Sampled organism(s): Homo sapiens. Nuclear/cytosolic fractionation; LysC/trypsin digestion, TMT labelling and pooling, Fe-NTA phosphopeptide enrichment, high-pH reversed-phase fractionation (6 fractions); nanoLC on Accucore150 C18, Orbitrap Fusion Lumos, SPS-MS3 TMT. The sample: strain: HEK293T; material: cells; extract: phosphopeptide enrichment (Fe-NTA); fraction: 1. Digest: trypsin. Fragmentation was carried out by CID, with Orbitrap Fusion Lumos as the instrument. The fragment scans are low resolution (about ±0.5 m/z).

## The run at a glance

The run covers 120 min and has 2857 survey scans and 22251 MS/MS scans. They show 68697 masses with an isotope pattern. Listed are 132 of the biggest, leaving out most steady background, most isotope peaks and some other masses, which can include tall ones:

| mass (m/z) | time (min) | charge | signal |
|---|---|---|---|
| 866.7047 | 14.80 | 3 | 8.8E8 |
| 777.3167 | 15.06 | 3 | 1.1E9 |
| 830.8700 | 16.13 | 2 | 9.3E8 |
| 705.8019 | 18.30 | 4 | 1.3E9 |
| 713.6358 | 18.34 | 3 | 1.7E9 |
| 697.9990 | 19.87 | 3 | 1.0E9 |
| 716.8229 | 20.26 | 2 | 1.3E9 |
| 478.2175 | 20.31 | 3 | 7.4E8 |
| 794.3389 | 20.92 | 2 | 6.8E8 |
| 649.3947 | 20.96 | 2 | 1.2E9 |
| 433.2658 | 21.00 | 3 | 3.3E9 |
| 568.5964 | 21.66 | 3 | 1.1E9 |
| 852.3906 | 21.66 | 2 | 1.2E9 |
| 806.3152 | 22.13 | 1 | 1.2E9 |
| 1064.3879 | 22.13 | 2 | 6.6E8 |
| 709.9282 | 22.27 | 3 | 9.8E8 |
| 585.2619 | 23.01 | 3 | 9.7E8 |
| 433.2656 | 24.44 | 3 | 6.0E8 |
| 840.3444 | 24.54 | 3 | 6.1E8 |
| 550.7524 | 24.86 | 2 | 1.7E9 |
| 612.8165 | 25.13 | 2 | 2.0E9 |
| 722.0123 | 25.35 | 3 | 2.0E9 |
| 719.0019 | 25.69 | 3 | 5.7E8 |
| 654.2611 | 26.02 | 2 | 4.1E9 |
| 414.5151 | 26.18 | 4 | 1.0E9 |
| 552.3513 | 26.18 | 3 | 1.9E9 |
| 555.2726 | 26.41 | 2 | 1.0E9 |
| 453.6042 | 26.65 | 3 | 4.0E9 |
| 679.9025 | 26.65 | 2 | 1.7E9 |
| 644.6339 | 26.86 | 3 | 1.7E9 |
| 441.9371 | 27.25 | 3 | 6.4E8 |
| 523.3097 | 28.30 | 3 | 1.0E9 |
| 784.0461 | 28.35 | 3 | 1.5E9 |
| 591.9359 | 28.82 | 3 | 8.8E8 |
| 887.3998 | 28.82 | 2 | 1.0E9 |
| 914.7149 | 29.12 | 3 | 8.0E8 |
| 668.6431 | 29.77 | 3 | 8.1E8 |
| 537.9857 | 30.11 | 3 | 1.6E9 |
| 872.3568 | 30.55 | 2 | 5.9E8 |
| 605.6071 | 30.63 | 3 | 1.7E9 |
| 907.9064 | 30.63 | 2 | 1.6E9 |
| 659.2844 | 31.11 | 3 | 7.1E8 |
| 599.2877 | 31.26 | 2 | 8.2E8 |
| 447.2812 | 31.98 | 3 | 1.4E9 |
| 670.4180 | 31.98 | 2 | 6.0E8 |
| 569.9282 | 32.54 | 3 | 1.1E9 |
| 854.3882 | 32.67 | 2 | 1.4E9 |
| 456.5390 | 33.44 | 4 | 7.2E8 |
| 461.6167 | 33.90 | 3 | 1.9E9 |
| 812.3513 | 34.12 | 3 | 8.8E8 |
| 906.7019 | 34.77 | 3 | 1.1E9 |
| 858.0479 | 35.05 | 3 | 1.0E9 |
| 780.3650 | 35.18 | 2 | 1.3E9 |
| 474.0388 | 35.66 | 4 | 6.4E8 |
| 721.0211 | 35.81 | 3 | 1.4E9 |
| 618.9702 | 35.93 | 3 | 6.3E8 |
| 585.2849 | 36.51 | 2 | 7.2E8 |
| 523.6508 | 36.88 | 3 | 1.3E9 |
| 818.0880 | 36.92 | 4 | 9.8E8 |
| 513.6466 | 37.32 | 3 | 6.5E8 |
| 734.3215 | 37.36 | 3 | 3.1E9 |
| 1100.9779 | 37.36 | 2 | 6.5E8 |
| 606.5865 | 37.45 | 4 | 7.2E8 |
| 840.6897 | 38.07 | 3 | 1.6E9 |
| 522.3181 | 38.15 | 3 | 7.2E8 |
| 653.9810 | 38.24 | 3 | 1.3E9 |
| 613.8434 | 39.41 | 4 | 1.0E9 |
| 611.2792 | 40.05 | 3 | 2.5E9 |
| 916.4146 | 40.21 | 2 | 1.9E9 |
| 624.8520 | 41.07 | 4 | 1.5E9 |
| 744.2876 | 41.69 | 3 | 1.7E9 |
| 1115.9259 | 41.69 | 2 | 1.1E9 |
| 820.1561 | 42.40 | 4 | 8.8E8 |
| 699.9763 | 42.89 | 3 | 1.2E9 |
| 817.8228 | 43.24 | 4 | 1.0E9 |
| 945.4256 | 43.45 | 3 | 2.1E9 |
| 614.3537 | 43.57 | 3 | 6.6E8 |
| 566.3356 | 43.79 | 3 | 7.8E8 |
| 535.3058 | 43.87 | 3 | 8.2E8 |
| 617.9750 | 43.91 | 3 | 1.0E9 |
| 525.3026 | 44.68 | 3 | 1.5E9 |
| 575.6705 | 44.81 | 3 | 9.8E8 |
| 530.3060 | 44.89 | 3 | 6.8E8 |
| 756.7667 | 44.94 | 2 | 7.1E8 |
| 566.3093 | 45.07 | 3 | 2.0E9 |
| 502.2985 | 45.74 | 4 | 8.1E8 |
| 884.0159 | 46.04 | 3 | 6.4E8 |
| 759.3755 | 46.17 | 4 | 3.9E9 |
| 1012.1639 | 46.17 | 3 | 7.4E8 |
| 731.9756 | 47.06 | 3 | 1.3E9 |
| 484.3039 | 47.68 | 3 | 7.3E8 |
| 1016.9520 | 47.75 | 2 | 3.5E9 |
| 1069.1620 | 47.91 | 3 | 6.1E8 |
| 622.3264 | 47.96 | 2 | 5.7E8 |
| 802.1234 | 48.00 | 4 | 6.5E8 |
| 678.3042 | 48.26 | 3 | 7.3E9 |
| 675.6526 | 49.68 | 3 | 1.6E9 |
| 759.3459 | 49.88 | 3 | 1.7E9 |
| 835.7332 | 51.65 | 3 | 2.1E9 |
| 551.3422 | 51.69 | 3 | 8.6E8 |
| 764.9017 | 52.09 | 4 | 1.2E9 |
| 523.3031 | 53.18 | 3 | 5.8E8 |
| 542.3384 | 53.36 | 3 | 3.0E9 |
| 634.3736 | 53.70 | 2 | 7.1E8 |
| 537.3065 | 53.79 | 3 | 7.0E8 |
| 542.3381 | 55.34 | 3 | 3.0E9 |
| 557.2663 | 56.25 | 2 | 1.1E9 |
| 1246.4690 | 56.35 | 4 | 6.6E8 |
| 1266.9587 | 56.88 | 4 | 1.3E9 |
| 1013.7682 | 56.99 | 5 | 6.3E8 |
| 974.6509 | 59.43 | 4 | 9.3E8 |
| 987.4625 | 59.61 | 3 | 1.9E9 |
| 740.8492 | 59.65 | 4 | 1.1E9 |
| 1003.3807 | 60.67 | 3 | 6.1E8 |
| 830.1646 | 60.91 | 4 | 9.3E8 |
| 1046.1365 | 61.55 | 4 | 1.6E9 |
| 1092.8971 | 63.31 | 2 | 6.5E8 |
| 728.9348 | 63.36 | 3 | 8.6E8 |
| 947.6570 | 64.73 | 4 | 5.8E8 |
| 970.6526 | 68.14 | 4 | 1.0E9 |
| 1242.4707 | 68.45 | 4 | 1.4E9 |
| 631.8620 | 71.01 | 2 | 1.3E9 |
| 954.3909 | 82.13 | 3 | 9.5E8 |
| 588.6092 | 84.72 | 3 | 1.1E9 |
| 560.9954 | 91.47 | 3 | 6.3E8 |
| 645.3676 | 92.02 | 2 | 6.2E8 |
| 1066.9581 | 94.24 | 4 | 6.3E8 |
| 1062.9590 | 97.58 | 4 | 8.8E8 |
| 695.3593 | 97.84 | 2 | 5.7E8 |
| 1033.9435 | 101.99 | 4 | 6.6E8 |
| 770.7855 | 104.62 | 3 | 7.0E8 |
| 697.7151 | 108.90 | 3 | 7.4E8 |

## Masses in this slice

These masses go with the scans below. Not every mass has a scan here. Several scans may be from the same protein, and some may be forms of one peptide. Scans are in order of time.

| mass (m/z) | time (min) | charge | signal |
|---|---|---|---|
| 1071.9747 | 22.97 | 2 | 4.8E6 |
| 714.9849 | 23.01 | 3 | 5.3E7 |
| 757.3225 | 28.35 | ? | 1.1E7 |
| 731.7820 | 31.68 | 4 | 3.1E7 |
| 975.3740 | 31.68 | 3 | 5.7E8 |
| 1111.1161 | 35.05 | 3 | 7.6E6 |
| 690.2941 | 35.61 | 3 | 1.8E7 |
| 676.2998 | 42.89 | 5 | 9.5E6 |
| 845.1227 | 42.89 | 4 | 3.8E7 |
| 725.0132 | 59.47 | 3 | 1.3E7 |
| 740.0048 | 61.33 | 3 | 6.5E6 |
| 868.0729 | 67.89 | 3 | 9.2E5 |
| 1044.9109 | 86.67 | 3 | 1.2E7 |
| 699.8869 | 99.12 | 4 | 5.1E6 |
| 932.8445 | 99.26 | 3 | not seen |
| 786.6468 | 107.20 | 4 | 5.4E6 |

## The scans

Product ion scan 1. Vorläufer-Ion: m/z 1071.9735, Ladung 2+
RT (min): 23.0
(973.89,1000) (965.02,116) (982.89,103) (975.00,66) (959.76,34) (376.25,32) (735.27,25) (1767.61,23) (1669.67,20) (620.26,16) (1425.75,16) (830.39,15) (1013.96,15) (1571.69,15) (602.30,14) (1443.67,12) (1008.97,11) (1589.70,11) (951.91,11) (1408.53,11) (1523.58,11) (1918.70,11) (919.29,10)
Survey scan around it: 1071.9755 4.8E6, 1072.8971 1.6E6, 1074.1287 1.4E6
Peak labels:
376.25 → y(1)
620.26 → y(3)
735.27 → y(4)
1408.53 → b(7)
1523.58 → b(8)
1767.61 → b(10)
602.30 → y(3)-H2O
919.29 → y(6)-H3PO4
1669.67 → b(10)-H3PO4
Peptide: [TMT6plex]-NK[TMT6plex]EES[Phospho]S[Phospho]DDEDK[TMT6plex]
Match confidence: 90%

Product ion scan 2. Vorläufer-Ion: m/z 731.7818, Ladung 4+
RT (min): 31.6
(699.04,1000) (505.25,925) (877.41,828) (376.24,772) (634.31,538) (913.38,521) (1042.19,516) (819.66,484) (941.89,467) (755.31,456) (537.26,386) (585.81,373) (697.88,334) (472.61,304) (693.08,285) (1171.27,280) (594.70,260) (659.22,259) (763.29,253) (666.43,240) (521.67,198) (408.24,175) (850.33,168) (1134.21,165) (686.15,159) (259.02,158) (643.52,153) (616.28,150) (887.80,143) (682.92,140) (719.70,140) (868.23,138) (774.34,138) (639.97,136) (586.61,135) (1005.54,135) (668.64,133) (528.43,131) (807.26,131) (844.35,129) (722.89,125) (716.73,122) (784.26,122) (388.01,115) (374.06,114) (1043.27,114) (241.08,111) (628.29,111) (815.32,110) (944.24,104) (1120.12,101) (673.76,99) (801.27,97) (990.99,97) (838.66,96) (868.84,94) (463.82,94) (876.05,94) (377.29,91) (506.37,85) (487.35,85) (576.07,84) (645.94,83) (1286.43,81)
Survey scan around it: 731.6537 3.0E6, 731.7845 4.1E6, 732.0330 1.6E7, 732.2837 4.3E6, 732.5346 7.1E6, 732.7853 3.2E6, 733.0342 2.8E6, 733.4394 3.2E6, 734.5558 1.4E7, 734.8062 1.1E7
Peak labels:
376.24 → y(1)
505.25 → y(2)
634.31 → y(3)
763.29 → y(4)
697.88 → y(9) 2+
755.31 → y(10) 2+
819.66 → y(11) 2+
877.41 → y(12) 2+
941.89 → y(13) 2+
784.26 → b(4)
913.38 → b(5)
1042.19 → b(6)
1171.27 → b(7)
1286.43 → b(8)
887.80 → b(12) 2+
616.28 → y(3)-H2O
686.15 → b(4)-H3PO4
815.32 → b(5)-H3PO4
659.22 → b(9)-H3PO4 2+
699.04 → b(9)-H2O 2+
716.73 → b(10)-H3PO4 2+
774.34 → b(11)-H3PO4 2+
838.66 → b(12)-H3PO4 2+
377.29 → y(1) M+1
506.37 → y(2) M+1
1043.27 → b(6) M+1
Peptide: [TMT6plex]-EES[Phospho]EEEEDEDDEEEEEEEK[TMT6plex]
Match confidence: 99%

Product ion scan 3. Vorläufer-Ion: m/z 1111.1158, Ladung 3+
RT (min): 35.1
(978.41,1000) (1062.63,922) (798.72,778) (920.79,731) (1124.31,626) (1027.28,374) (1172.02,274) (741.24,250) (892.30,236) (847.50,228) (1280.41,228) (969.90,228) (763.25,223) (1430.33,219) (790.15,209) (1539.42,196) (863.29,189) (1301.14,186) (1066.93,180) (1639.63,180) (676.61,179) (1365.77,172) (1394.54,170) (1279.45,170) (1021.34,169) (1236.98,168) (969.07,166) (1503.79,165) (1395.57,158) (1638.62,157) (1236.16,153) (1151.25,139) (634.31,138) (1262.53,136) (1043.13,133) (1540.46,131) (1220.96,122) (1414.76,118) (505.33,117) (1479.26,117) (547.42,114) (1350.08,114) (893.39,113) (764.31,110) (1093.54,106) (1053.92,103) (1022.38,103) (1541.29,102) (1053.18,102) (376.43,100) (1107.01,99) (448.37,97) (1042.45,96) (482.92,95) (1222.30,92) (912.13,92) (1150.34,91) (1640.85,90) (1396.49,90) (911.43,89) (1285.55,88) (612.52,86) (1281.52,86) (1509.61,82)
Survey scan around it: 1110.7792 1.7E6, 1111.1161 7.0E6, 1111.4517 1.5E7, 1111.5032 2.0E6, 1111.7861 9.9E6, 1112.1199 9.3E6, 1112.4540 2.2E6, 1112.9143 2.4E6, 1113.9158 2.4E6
Against scan 2, the neutral mass is about 407.23 Da heavier. Shared peaks include scan 2's y(2), y(3) and y(4).
Peak labels:
505.33 → y(2)
634.31 → y(3)
763.25 → y(4)
892.30 → y(5)
1021.34 → y(6)
1150.34 → y(7)
1279.45 → y(8)
1394.54 → y(9)
1509.61 → y(10)
1638.62 → y(11)
448.37 → b(6) 2+
847.50 → b(12) 2+
1027.28 → b(15) 2+
482.92 → b(7)-H3PO4 2+
547.42 → b(8)-H3PO4 2+
741.24 → b(11)-H3PO4 2+
798.72 → b(12)-H3PO4 2+
863.29 → b(13)-H3PO4 2+
920.79 → b(14)-H3PO4 2+
1042.45 → b(16)-H3PO4 2+
1107.01 → b(17)-H3PO4 2+
1236.16 → b(19)-H3PO4 2+
764.31 → y(4) M+1
893.39 → y(5) M+1
1022.38 → y(6) M+1
1395.57 → y(9) M+1
1639.63 → y(11) M+1
Peptide: [TMT6plex]-PGPREES[Phospho]EEEEDEDDEEEEEEEK[TMT6plex]
Match confidence: 99%

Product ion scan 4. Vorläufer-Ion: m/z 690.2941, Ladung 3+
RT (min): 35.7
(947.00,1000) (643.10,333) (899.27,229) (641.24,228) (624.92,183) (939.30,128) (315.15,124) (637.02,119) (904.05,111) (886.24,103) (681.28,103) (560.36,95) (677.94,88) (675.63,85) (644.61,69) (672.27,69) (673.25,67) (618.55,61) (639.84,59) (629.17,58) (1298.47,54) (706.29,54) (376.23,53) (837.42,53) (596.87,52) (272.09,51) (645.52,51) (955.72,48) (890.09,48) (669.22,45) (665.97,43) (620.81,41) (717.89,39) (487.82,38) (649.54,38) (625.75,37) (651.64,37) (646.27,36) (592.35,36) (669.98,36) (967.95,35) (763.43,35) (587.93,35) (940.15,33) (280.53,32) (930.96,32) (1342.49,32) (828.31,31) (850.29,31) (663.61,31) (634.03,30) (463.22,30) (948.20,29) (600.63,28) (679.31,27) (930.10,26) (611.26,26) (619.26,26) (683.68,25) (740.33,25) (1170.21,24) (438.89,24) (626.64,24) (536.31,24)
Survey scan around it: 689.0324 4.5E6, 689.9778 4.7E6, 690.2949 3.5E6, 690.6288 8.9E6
Peak labels: nothing assigned
Peptide: no confident match

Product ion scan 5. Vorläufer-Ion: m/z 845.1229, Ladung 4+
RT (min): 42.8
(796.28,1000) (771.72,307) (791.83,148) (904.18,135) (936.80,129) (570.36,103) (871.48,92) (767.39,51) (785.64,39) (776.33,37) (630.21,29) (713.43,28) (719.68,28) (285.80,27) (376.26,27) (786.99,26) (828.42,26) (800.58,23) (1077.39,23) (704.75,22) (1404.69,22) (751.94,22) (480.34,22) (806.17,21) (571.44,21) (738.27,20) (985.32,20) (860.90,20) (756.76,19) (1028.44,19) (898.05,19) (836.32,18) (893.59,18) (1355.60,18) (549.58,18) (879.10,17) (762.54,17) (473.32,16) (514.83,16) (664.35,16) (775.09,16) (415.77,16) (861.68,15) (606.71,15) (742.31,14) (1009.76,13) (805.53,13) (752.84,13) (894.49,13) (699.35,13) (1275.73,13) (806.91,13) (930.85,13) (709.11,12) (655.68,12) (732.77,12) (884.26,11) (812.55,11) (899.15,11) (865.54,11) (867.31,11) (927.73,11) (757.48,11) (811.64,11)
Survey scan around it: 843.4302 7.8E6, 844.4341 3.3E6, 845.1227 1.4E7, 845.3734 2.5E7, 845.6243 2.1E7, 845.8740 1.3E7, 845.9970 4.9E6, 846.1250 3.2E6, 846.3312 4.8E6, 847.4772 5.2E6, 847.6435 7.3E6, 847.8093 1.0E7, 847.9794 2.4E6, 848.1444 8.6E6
Peak labels:
376.26 → y(1)
570.36 → y(3)
285.80 → y(3) 2+
828.42 → y(5)
806.17 → y(9) 2+
480.34 → b(4) 2+
704.75 → b(7) 2+
1077.39 → y(14)-H3PO4 2+
713.43 → b(8)-H3PO4 2+
904.18 → b(16)-H3PO4 3+
936.80 → b(16) 3+ or y(12)-H3PO4 2+
571.44 → y(3) M+1
Peptide: [TMT6plex]-NK[TMT6plex]EES[Phospho]S[Phospho]DDEDK[TMT6plex]ES[Phospho]EEEPPK[TMT6plex]
Match confidence: 98%

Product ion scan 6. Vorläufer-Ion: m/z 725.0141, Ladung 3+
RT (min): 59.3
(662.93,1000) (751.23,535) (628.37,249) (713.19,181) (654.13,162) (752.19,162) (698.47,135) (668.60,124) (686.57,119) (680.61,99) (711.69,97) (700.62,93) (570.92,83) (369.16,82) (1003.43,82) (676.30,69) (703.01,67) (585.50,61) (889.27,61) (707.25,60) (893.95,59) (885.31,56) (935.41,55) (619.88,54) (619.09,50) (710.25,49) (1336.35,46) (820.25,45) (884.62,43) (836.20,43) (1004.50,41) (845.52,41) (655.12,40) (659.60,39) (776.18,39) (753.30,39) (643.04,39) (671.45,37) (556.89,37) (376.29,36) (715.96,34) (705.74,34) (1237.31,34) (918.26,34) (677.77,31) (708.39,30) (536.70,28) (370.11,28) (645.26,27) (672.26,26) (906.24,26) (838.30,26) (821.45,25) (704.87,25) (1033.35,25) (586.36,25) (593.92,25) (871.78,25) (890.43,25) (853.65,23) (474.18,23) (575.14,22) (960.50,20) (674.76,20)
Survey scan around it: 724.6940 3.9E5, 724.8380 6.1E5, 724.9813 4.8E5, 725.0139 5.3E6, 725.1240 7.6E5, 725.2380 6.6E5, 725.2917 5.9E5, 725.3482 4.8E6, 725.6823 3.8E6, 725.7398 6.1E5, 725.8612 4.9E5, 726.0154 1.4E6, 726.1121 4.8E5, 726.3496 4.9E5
Peak labels:
369.16 → y(3)
654.13 → y(6)
751.23 → y(7)
918.26 → y(8)
1033.35 → y(9)
474.18 → b(2)
575.14 → b(3)
776.18 → b(5)
889.27 → b(6)
1003.43 → b(7)
570.92 → b(8) 2+
628.37 → b(9) 2+
820.25 → y(8)-H3PO4
935.41 → y(9)-H3PO4
536.70 → y(10)-H3PO4 2+
662.93 → b(10)-H3PO4 2+
711.69 → b(10) 2+ or b(11)-H3PO4 2+
370.11 → y(3) M+1
655.12 → y(6) M+1
752.19 → y(7) M+1
821.45 → y(8)-H3PO4 M+1
890.43 → b(6) M+1
1004.50 → b(7) M+1
Peptide: [TMT6plex]-MITNSLNHDS[Phospho]PPSTPPR
Match confidence: 99%

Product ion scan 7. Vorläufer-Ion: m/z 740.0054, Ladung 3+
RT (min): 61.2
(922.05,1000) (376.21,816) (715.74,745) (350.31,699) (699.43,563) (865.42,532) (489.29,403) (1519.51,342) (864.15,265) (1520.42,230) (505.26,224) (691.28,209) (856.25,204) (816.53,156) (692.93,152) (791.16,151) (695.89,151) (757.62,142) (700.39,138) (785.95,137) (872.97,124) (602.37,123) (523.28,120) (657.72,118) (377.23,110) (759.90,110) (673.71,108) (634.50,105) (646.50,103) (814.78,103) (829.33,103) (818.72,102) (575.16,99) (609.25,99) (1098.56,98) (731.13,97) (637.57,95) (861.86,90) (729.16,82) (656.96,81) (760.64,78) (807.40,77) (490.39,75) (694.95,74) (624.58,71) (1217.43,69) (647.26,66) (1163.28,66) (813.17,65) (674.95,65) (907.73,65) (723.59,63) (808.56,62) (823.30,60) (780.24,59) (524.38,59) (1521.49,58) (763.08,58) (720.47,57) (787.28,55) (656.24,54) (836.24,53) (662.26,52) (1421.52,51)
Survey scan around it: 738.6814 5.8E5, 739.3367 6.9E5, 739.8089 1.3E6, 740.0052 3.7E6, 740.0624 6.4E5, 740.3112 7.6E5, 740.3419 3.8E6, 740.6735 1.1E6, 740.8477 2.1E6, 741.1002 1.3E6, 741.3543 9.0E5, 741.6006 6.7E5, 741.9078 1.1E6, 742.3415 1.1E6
Peak labels:
376.21 → y(1)
489.29 → y(2)
602.37 → y(3)
699.43 → y(4)
350.31 → y(4) 2+
656.96 → y(9) 2+
575.16 → b(3)
662.26 → b(4)
791.16 → b(5)
695.89 → b(10) 2+
1519.51 → b(11)
865.42 → b(13) 2+
922.05 → b(14) 2+
1421.52 → b(11)-H3PO4
759.90 → b(12)-H3PO4 2+
816.53 → b(13)-H3PO4 2+
856.25 → b(13)-H2O 2+
872.97 → b(14)-H3PO4 2+
377.23 → y(1) M+1
490.39 → y(2) M+1
700.39 → y(4) M+1
1520.42 → b(11) M+1
Peptide: [TMT6plex]-ESESEDS[Phospho]SDDEPLIK[TMT6plex]
Match confidence: 50%
Alternatives: [TMT6plex]-ESESEDSS[Phospho]DDEPLIK[TMT6plex] 45%

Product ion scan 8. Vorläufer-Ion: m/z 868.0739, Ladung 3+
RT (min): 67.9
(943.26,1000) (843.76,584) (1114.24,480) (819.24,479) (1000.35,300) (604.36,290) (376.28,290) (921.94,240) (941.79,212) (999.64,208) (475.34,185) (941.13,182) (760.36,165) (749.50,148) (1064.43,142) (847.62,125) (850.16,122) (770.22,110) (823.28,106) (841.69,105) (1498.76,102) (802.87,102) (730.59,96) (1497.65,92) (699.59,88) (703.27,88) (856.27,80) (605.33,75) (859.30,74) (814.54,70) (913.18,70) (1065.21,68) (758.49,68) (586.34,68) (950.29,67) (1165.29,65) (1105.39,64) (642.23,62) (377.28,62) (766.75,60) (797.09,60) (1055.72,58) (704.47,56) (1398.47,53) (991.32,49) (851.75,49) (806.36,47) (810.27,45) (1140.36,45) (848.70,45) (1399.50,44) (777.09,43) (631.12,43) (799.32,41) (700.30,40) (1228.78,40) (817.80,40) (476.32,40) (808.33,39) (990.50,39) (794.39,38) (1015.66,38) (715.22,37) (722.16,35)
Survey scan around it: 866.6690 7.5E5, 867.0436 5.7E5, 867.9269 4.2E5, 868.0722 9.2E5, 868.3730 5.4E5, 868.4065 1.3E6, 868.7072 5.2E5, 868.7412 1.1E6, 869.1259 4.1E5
Peak labels:
376.28 → y(1)
475.34 → y(2)
604.36 → y(3)
760.36 → y(5)
990.50 → y(7)
1140.36 → b(7)
1398.47 → b(9)
1497.65 → b(10)
749.50 → b(10) 2+
921.94 → b(13) 2+
950.29 → b(14) 2+
1000.35 → b(15) 2+
1114.24 → b(17) 2+
1015.66 → b(16)-H3PO4 2+
1064.43 → b(16) 2+ or y(16)-H2O 2+
377.28 → y(1) M+1
476.32 → y(2) M+1
605.33 → y(3) M+1
1399.50 → b(9) M+1
1498.76 → b(10) M+1
Peptide: [TMT6plex]-VQEES[Phospho]EEEEVDETGVEVK[TMT6plex]
Match confidence: 99%

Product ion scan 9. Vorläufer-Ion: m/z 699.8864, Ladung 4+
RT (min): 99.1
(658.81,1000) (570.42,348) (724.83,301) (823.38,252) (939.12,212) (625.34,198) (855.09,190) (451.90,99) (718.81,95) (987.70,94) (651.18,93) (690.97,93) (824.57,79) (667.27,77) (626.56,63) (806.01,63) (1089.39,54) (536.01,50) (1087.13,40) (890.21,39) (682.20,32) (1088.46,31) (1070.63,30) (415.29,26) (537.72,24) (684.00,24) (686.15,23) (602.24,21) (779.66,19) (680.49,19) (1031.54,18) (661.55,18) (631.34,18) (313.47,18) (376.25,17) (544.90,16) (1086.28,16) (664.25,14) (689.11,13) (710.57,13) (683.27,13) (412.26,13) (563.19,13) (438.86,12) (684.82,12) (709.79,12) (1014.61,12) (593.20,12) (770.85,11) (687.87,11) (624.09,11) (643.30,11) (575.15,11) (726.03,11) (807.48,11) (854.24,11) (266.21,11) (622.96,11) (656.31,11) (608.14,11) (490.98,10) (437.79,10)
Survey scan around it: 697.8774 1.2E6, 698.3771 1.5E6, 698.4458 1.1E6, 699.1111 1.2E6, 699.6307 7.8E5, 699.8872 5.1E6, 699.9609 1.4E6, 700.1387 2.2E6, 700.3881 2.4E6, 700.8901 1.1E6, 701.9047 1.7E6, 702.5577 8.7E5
Peak labels:
855.09 → y(11) 2+
570.42 → y(11) 3+
939.12 → y(13) 2+
987.70 → y(14) 2+
658.81 → y(14) 3+
724.83 → y(16) 3+
415.29 → b(2)
625.34 → b(4)
823.38 → b(6)
1088.46 → b(9)
806.01 → y(11)-H3PO4 2+
718.81 → y(16)-H2O 3+
1070.63 → b(9)-H2O
824.57 → b(6) M+1
Peptide: [TMT6plex]-GQPLPTPPAPPDPFK[TMT6plex]S[Phospho]PASK[TMT6plex]
Match confidence: 95%

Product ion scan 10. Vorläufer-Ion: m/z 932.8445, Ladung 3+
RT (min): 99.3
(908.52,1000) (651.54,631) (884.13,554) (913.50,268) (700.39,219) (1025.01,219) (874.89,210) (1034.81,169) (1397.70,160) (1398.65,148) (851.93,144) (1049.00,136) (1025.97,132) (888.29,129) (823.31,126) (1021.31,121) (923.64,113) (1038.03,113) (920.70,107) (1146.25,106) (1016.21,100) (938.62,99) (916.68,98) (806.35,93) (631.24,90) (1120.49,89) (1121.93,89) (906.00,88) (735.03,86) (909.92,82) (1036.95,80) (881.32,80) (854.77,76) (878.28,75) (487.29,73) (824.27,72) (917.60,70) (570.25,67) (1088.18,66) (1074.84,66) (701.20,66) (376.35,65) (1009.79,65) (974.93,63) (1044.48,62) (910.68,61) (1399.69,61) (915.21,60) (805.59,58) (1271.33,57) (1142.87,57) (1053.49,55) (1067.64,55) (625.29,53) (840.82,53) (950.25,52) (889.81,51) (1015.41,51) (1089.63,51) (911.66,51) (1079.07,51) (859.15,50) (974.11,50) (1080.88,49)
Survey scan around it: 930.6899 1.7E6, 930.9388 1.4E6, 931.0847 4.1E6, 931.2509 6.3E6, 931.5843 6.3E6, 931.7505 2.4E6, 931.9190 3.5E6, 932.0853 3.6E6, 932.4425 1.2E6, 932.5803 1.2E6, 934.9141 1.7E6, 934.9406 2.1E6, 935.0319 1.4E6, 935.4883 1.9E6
The same neutral mass as scan 9, in a different charge state and at about the same time. The peaks in common include scan 9's b(4), b(6) and y(11) 2+.
Peak labels:
376.35 → y(1)
631.24 → y(4)
854.77 → y(11) 2+
1038.03 → y(15) 2+
625.29 → b(4)
823.31 → b(6)
920.70 → b(7)
1397.70 → b(12)
651.54 → y(8)-H3PO4 2+
1034.81 → b(16)-H3PO4 2+
700.39 → y(5)-H3PO4 or y(8) 2+
806.35 → y(10) 2+ or b(6)-NH3
938.62 → y(14)-H3PO4 2+ or y(13) 2+
824.27 → b(6) M+1
1398.65 → b(12) M+1
Peptide: [TMT6plex]-GQPLPTPPAPPDPFK[TMT6plex]S[Phospho]PASK[TMT6plex]
Match confidence: 98%

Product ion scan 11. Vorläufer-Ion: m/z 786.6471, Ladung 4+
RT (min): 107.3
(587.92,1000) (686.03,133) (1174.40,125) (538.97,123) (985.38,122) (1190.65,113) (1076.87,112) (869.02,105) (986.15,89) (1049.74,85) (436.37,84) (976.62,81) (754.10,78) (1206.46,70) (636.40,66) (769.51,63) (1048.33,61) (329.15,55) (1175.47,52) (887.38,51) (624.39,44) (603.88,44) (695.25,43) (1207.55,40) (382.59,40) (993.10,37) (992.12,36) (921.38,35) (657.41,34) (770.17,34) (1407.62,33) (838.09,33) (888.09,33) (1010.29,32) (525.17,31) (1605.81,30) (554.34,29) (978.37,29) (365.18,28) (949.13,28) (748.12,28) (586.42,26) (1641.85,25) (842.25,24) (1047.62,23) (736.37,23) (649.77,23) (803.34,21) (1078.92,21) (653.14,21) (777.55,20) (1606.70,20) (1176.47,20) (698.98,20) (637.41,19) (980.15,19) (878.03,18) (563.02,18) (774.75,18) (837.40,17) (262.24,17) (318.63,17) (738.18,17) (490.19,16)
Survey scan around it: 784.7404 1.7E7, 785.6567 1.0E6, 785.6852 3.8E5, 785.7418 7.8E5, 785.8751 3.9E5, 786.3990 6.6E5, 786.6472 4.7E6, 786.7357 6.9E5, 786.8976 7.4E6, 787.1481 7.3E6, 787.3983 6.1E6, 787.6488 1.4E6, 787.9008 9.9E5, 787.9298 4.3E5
Peak labels:
754.10 → y(6)
1174.40 → y(10)
587.92 → y(10) 2+
686.03 → y(12) 2+
869.02 → y(16) 2+
949.13 → y(17) 2+
1076.87 → y(20) 2+
1190.65 → y(22) 2+
329.15 → b(1)
636.40 → b(4)
1049.74 → b(8)
1407.62 → b(11)
1605.81 → b(13)
803.34 → b(13) 2+
887.38 → b(15) 2+
985.38 → b(17) 2+
976.62 → b(17)-H2O 2+
538.97 → y(10)-H3PO4 2+ or y(9) 2+
637.41 → b(4) M+1
1606.70 → b(13) M+1
Peptide: [TMT6plex]-VPPLQPMGPTC[Carbamidomethyl]PTPAPVPPPEAPS[Phospho]PFR
Match confidence: 99%

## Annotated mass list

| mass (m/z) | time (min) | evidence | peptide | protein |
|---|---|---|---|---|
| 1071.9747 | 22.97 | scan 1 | [TMT6plex]-NK[TMT6plex]EES[Phospho]S[Phospho]DDEDK[TMT6plex] | DEK |
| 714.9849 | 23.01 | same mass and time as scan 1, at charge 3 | [TMT6plex]-NK[TMT6plex]EES[Phospho]S[Phospho]DDEDK[TMT6plex] | DEK |
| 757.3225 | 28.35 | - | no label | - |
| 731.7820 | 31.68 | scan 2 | [TMT6plex]-EES[Phospho]EEEEDEDDEEEEEEEK[TMT6plex] | DEK |
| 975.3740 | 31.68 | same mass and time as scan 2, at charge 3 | [TMT6plex]-EES[Phospho]EEEEDEDDEEEEEEEK[TMT6plex] | DEK |
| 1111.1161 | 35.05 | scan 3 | [TMT6plex]-PGPREES[Phospho]EEEEDEDDEEEEEEEK[TMT6plex] | DEK |
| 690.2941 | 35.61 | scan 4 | no label | - |
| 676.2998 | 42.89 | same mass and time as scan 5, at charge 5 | [TMT6plex]-NK[TMT6plex]EES[Phospho]S[Phospho]DDEDK[TMT6plex]ES[Phospho]EEEPPK[TMT6plex] | DEK |
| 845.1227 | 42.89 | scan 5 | [TMT6plex]-NK[TMT6plex]EES[Phospho]S[Phospho]DDEDK[TMT6plex]ES[Phospho]EEEPPK[TMT6plex] | DEK |
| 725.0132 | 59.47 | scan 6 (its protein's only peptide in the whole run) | [TMT6plex]-MITNSLNHDS[Phospho]PPSTPPR | C19orf47 (rests on one peptide) |
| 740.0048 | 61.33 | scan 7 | [TMT6plex]-ESESEDS[Phospho]SDDEPLIK[TMT6plex] (site uncertain) | DEK |
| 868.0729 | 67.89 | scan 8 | [TMT6plex]-VQEES[Phospho]EEEEVDETGVEVK[TMT6plex] | NACA (or a close relative) |
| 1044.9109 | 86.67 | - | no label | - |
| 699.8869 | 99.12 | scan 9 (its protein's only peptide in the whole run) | [TMT6plex]-GQPLPTPPAPPDPFK[TMT6plex]S[Phospho]PASK[TMT6plex] | ZNF746 (rests on one peptide) |
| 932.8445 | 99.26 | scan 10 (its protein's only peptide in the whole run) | [TMT6plex]-GQPLPTPPAPPDPFK[TMT6plex]S[Phospho]PASK[TMT6plex] | ZNF746 (rests on one peptide) |
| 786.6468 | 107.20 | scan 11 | [TMT6plex]-VPPLQPMGPTC[Carbamidomethyl]PTPAPVPPPEAPS[Phospho]PFR | PELP1 |

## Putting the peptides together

- Scans 1, 2, 3, 5 and 7: 5 peptides of Protein DEK (DEK, P35659). These scans cover residues 26-48, 239-257 and 300-314 of its 375 residues.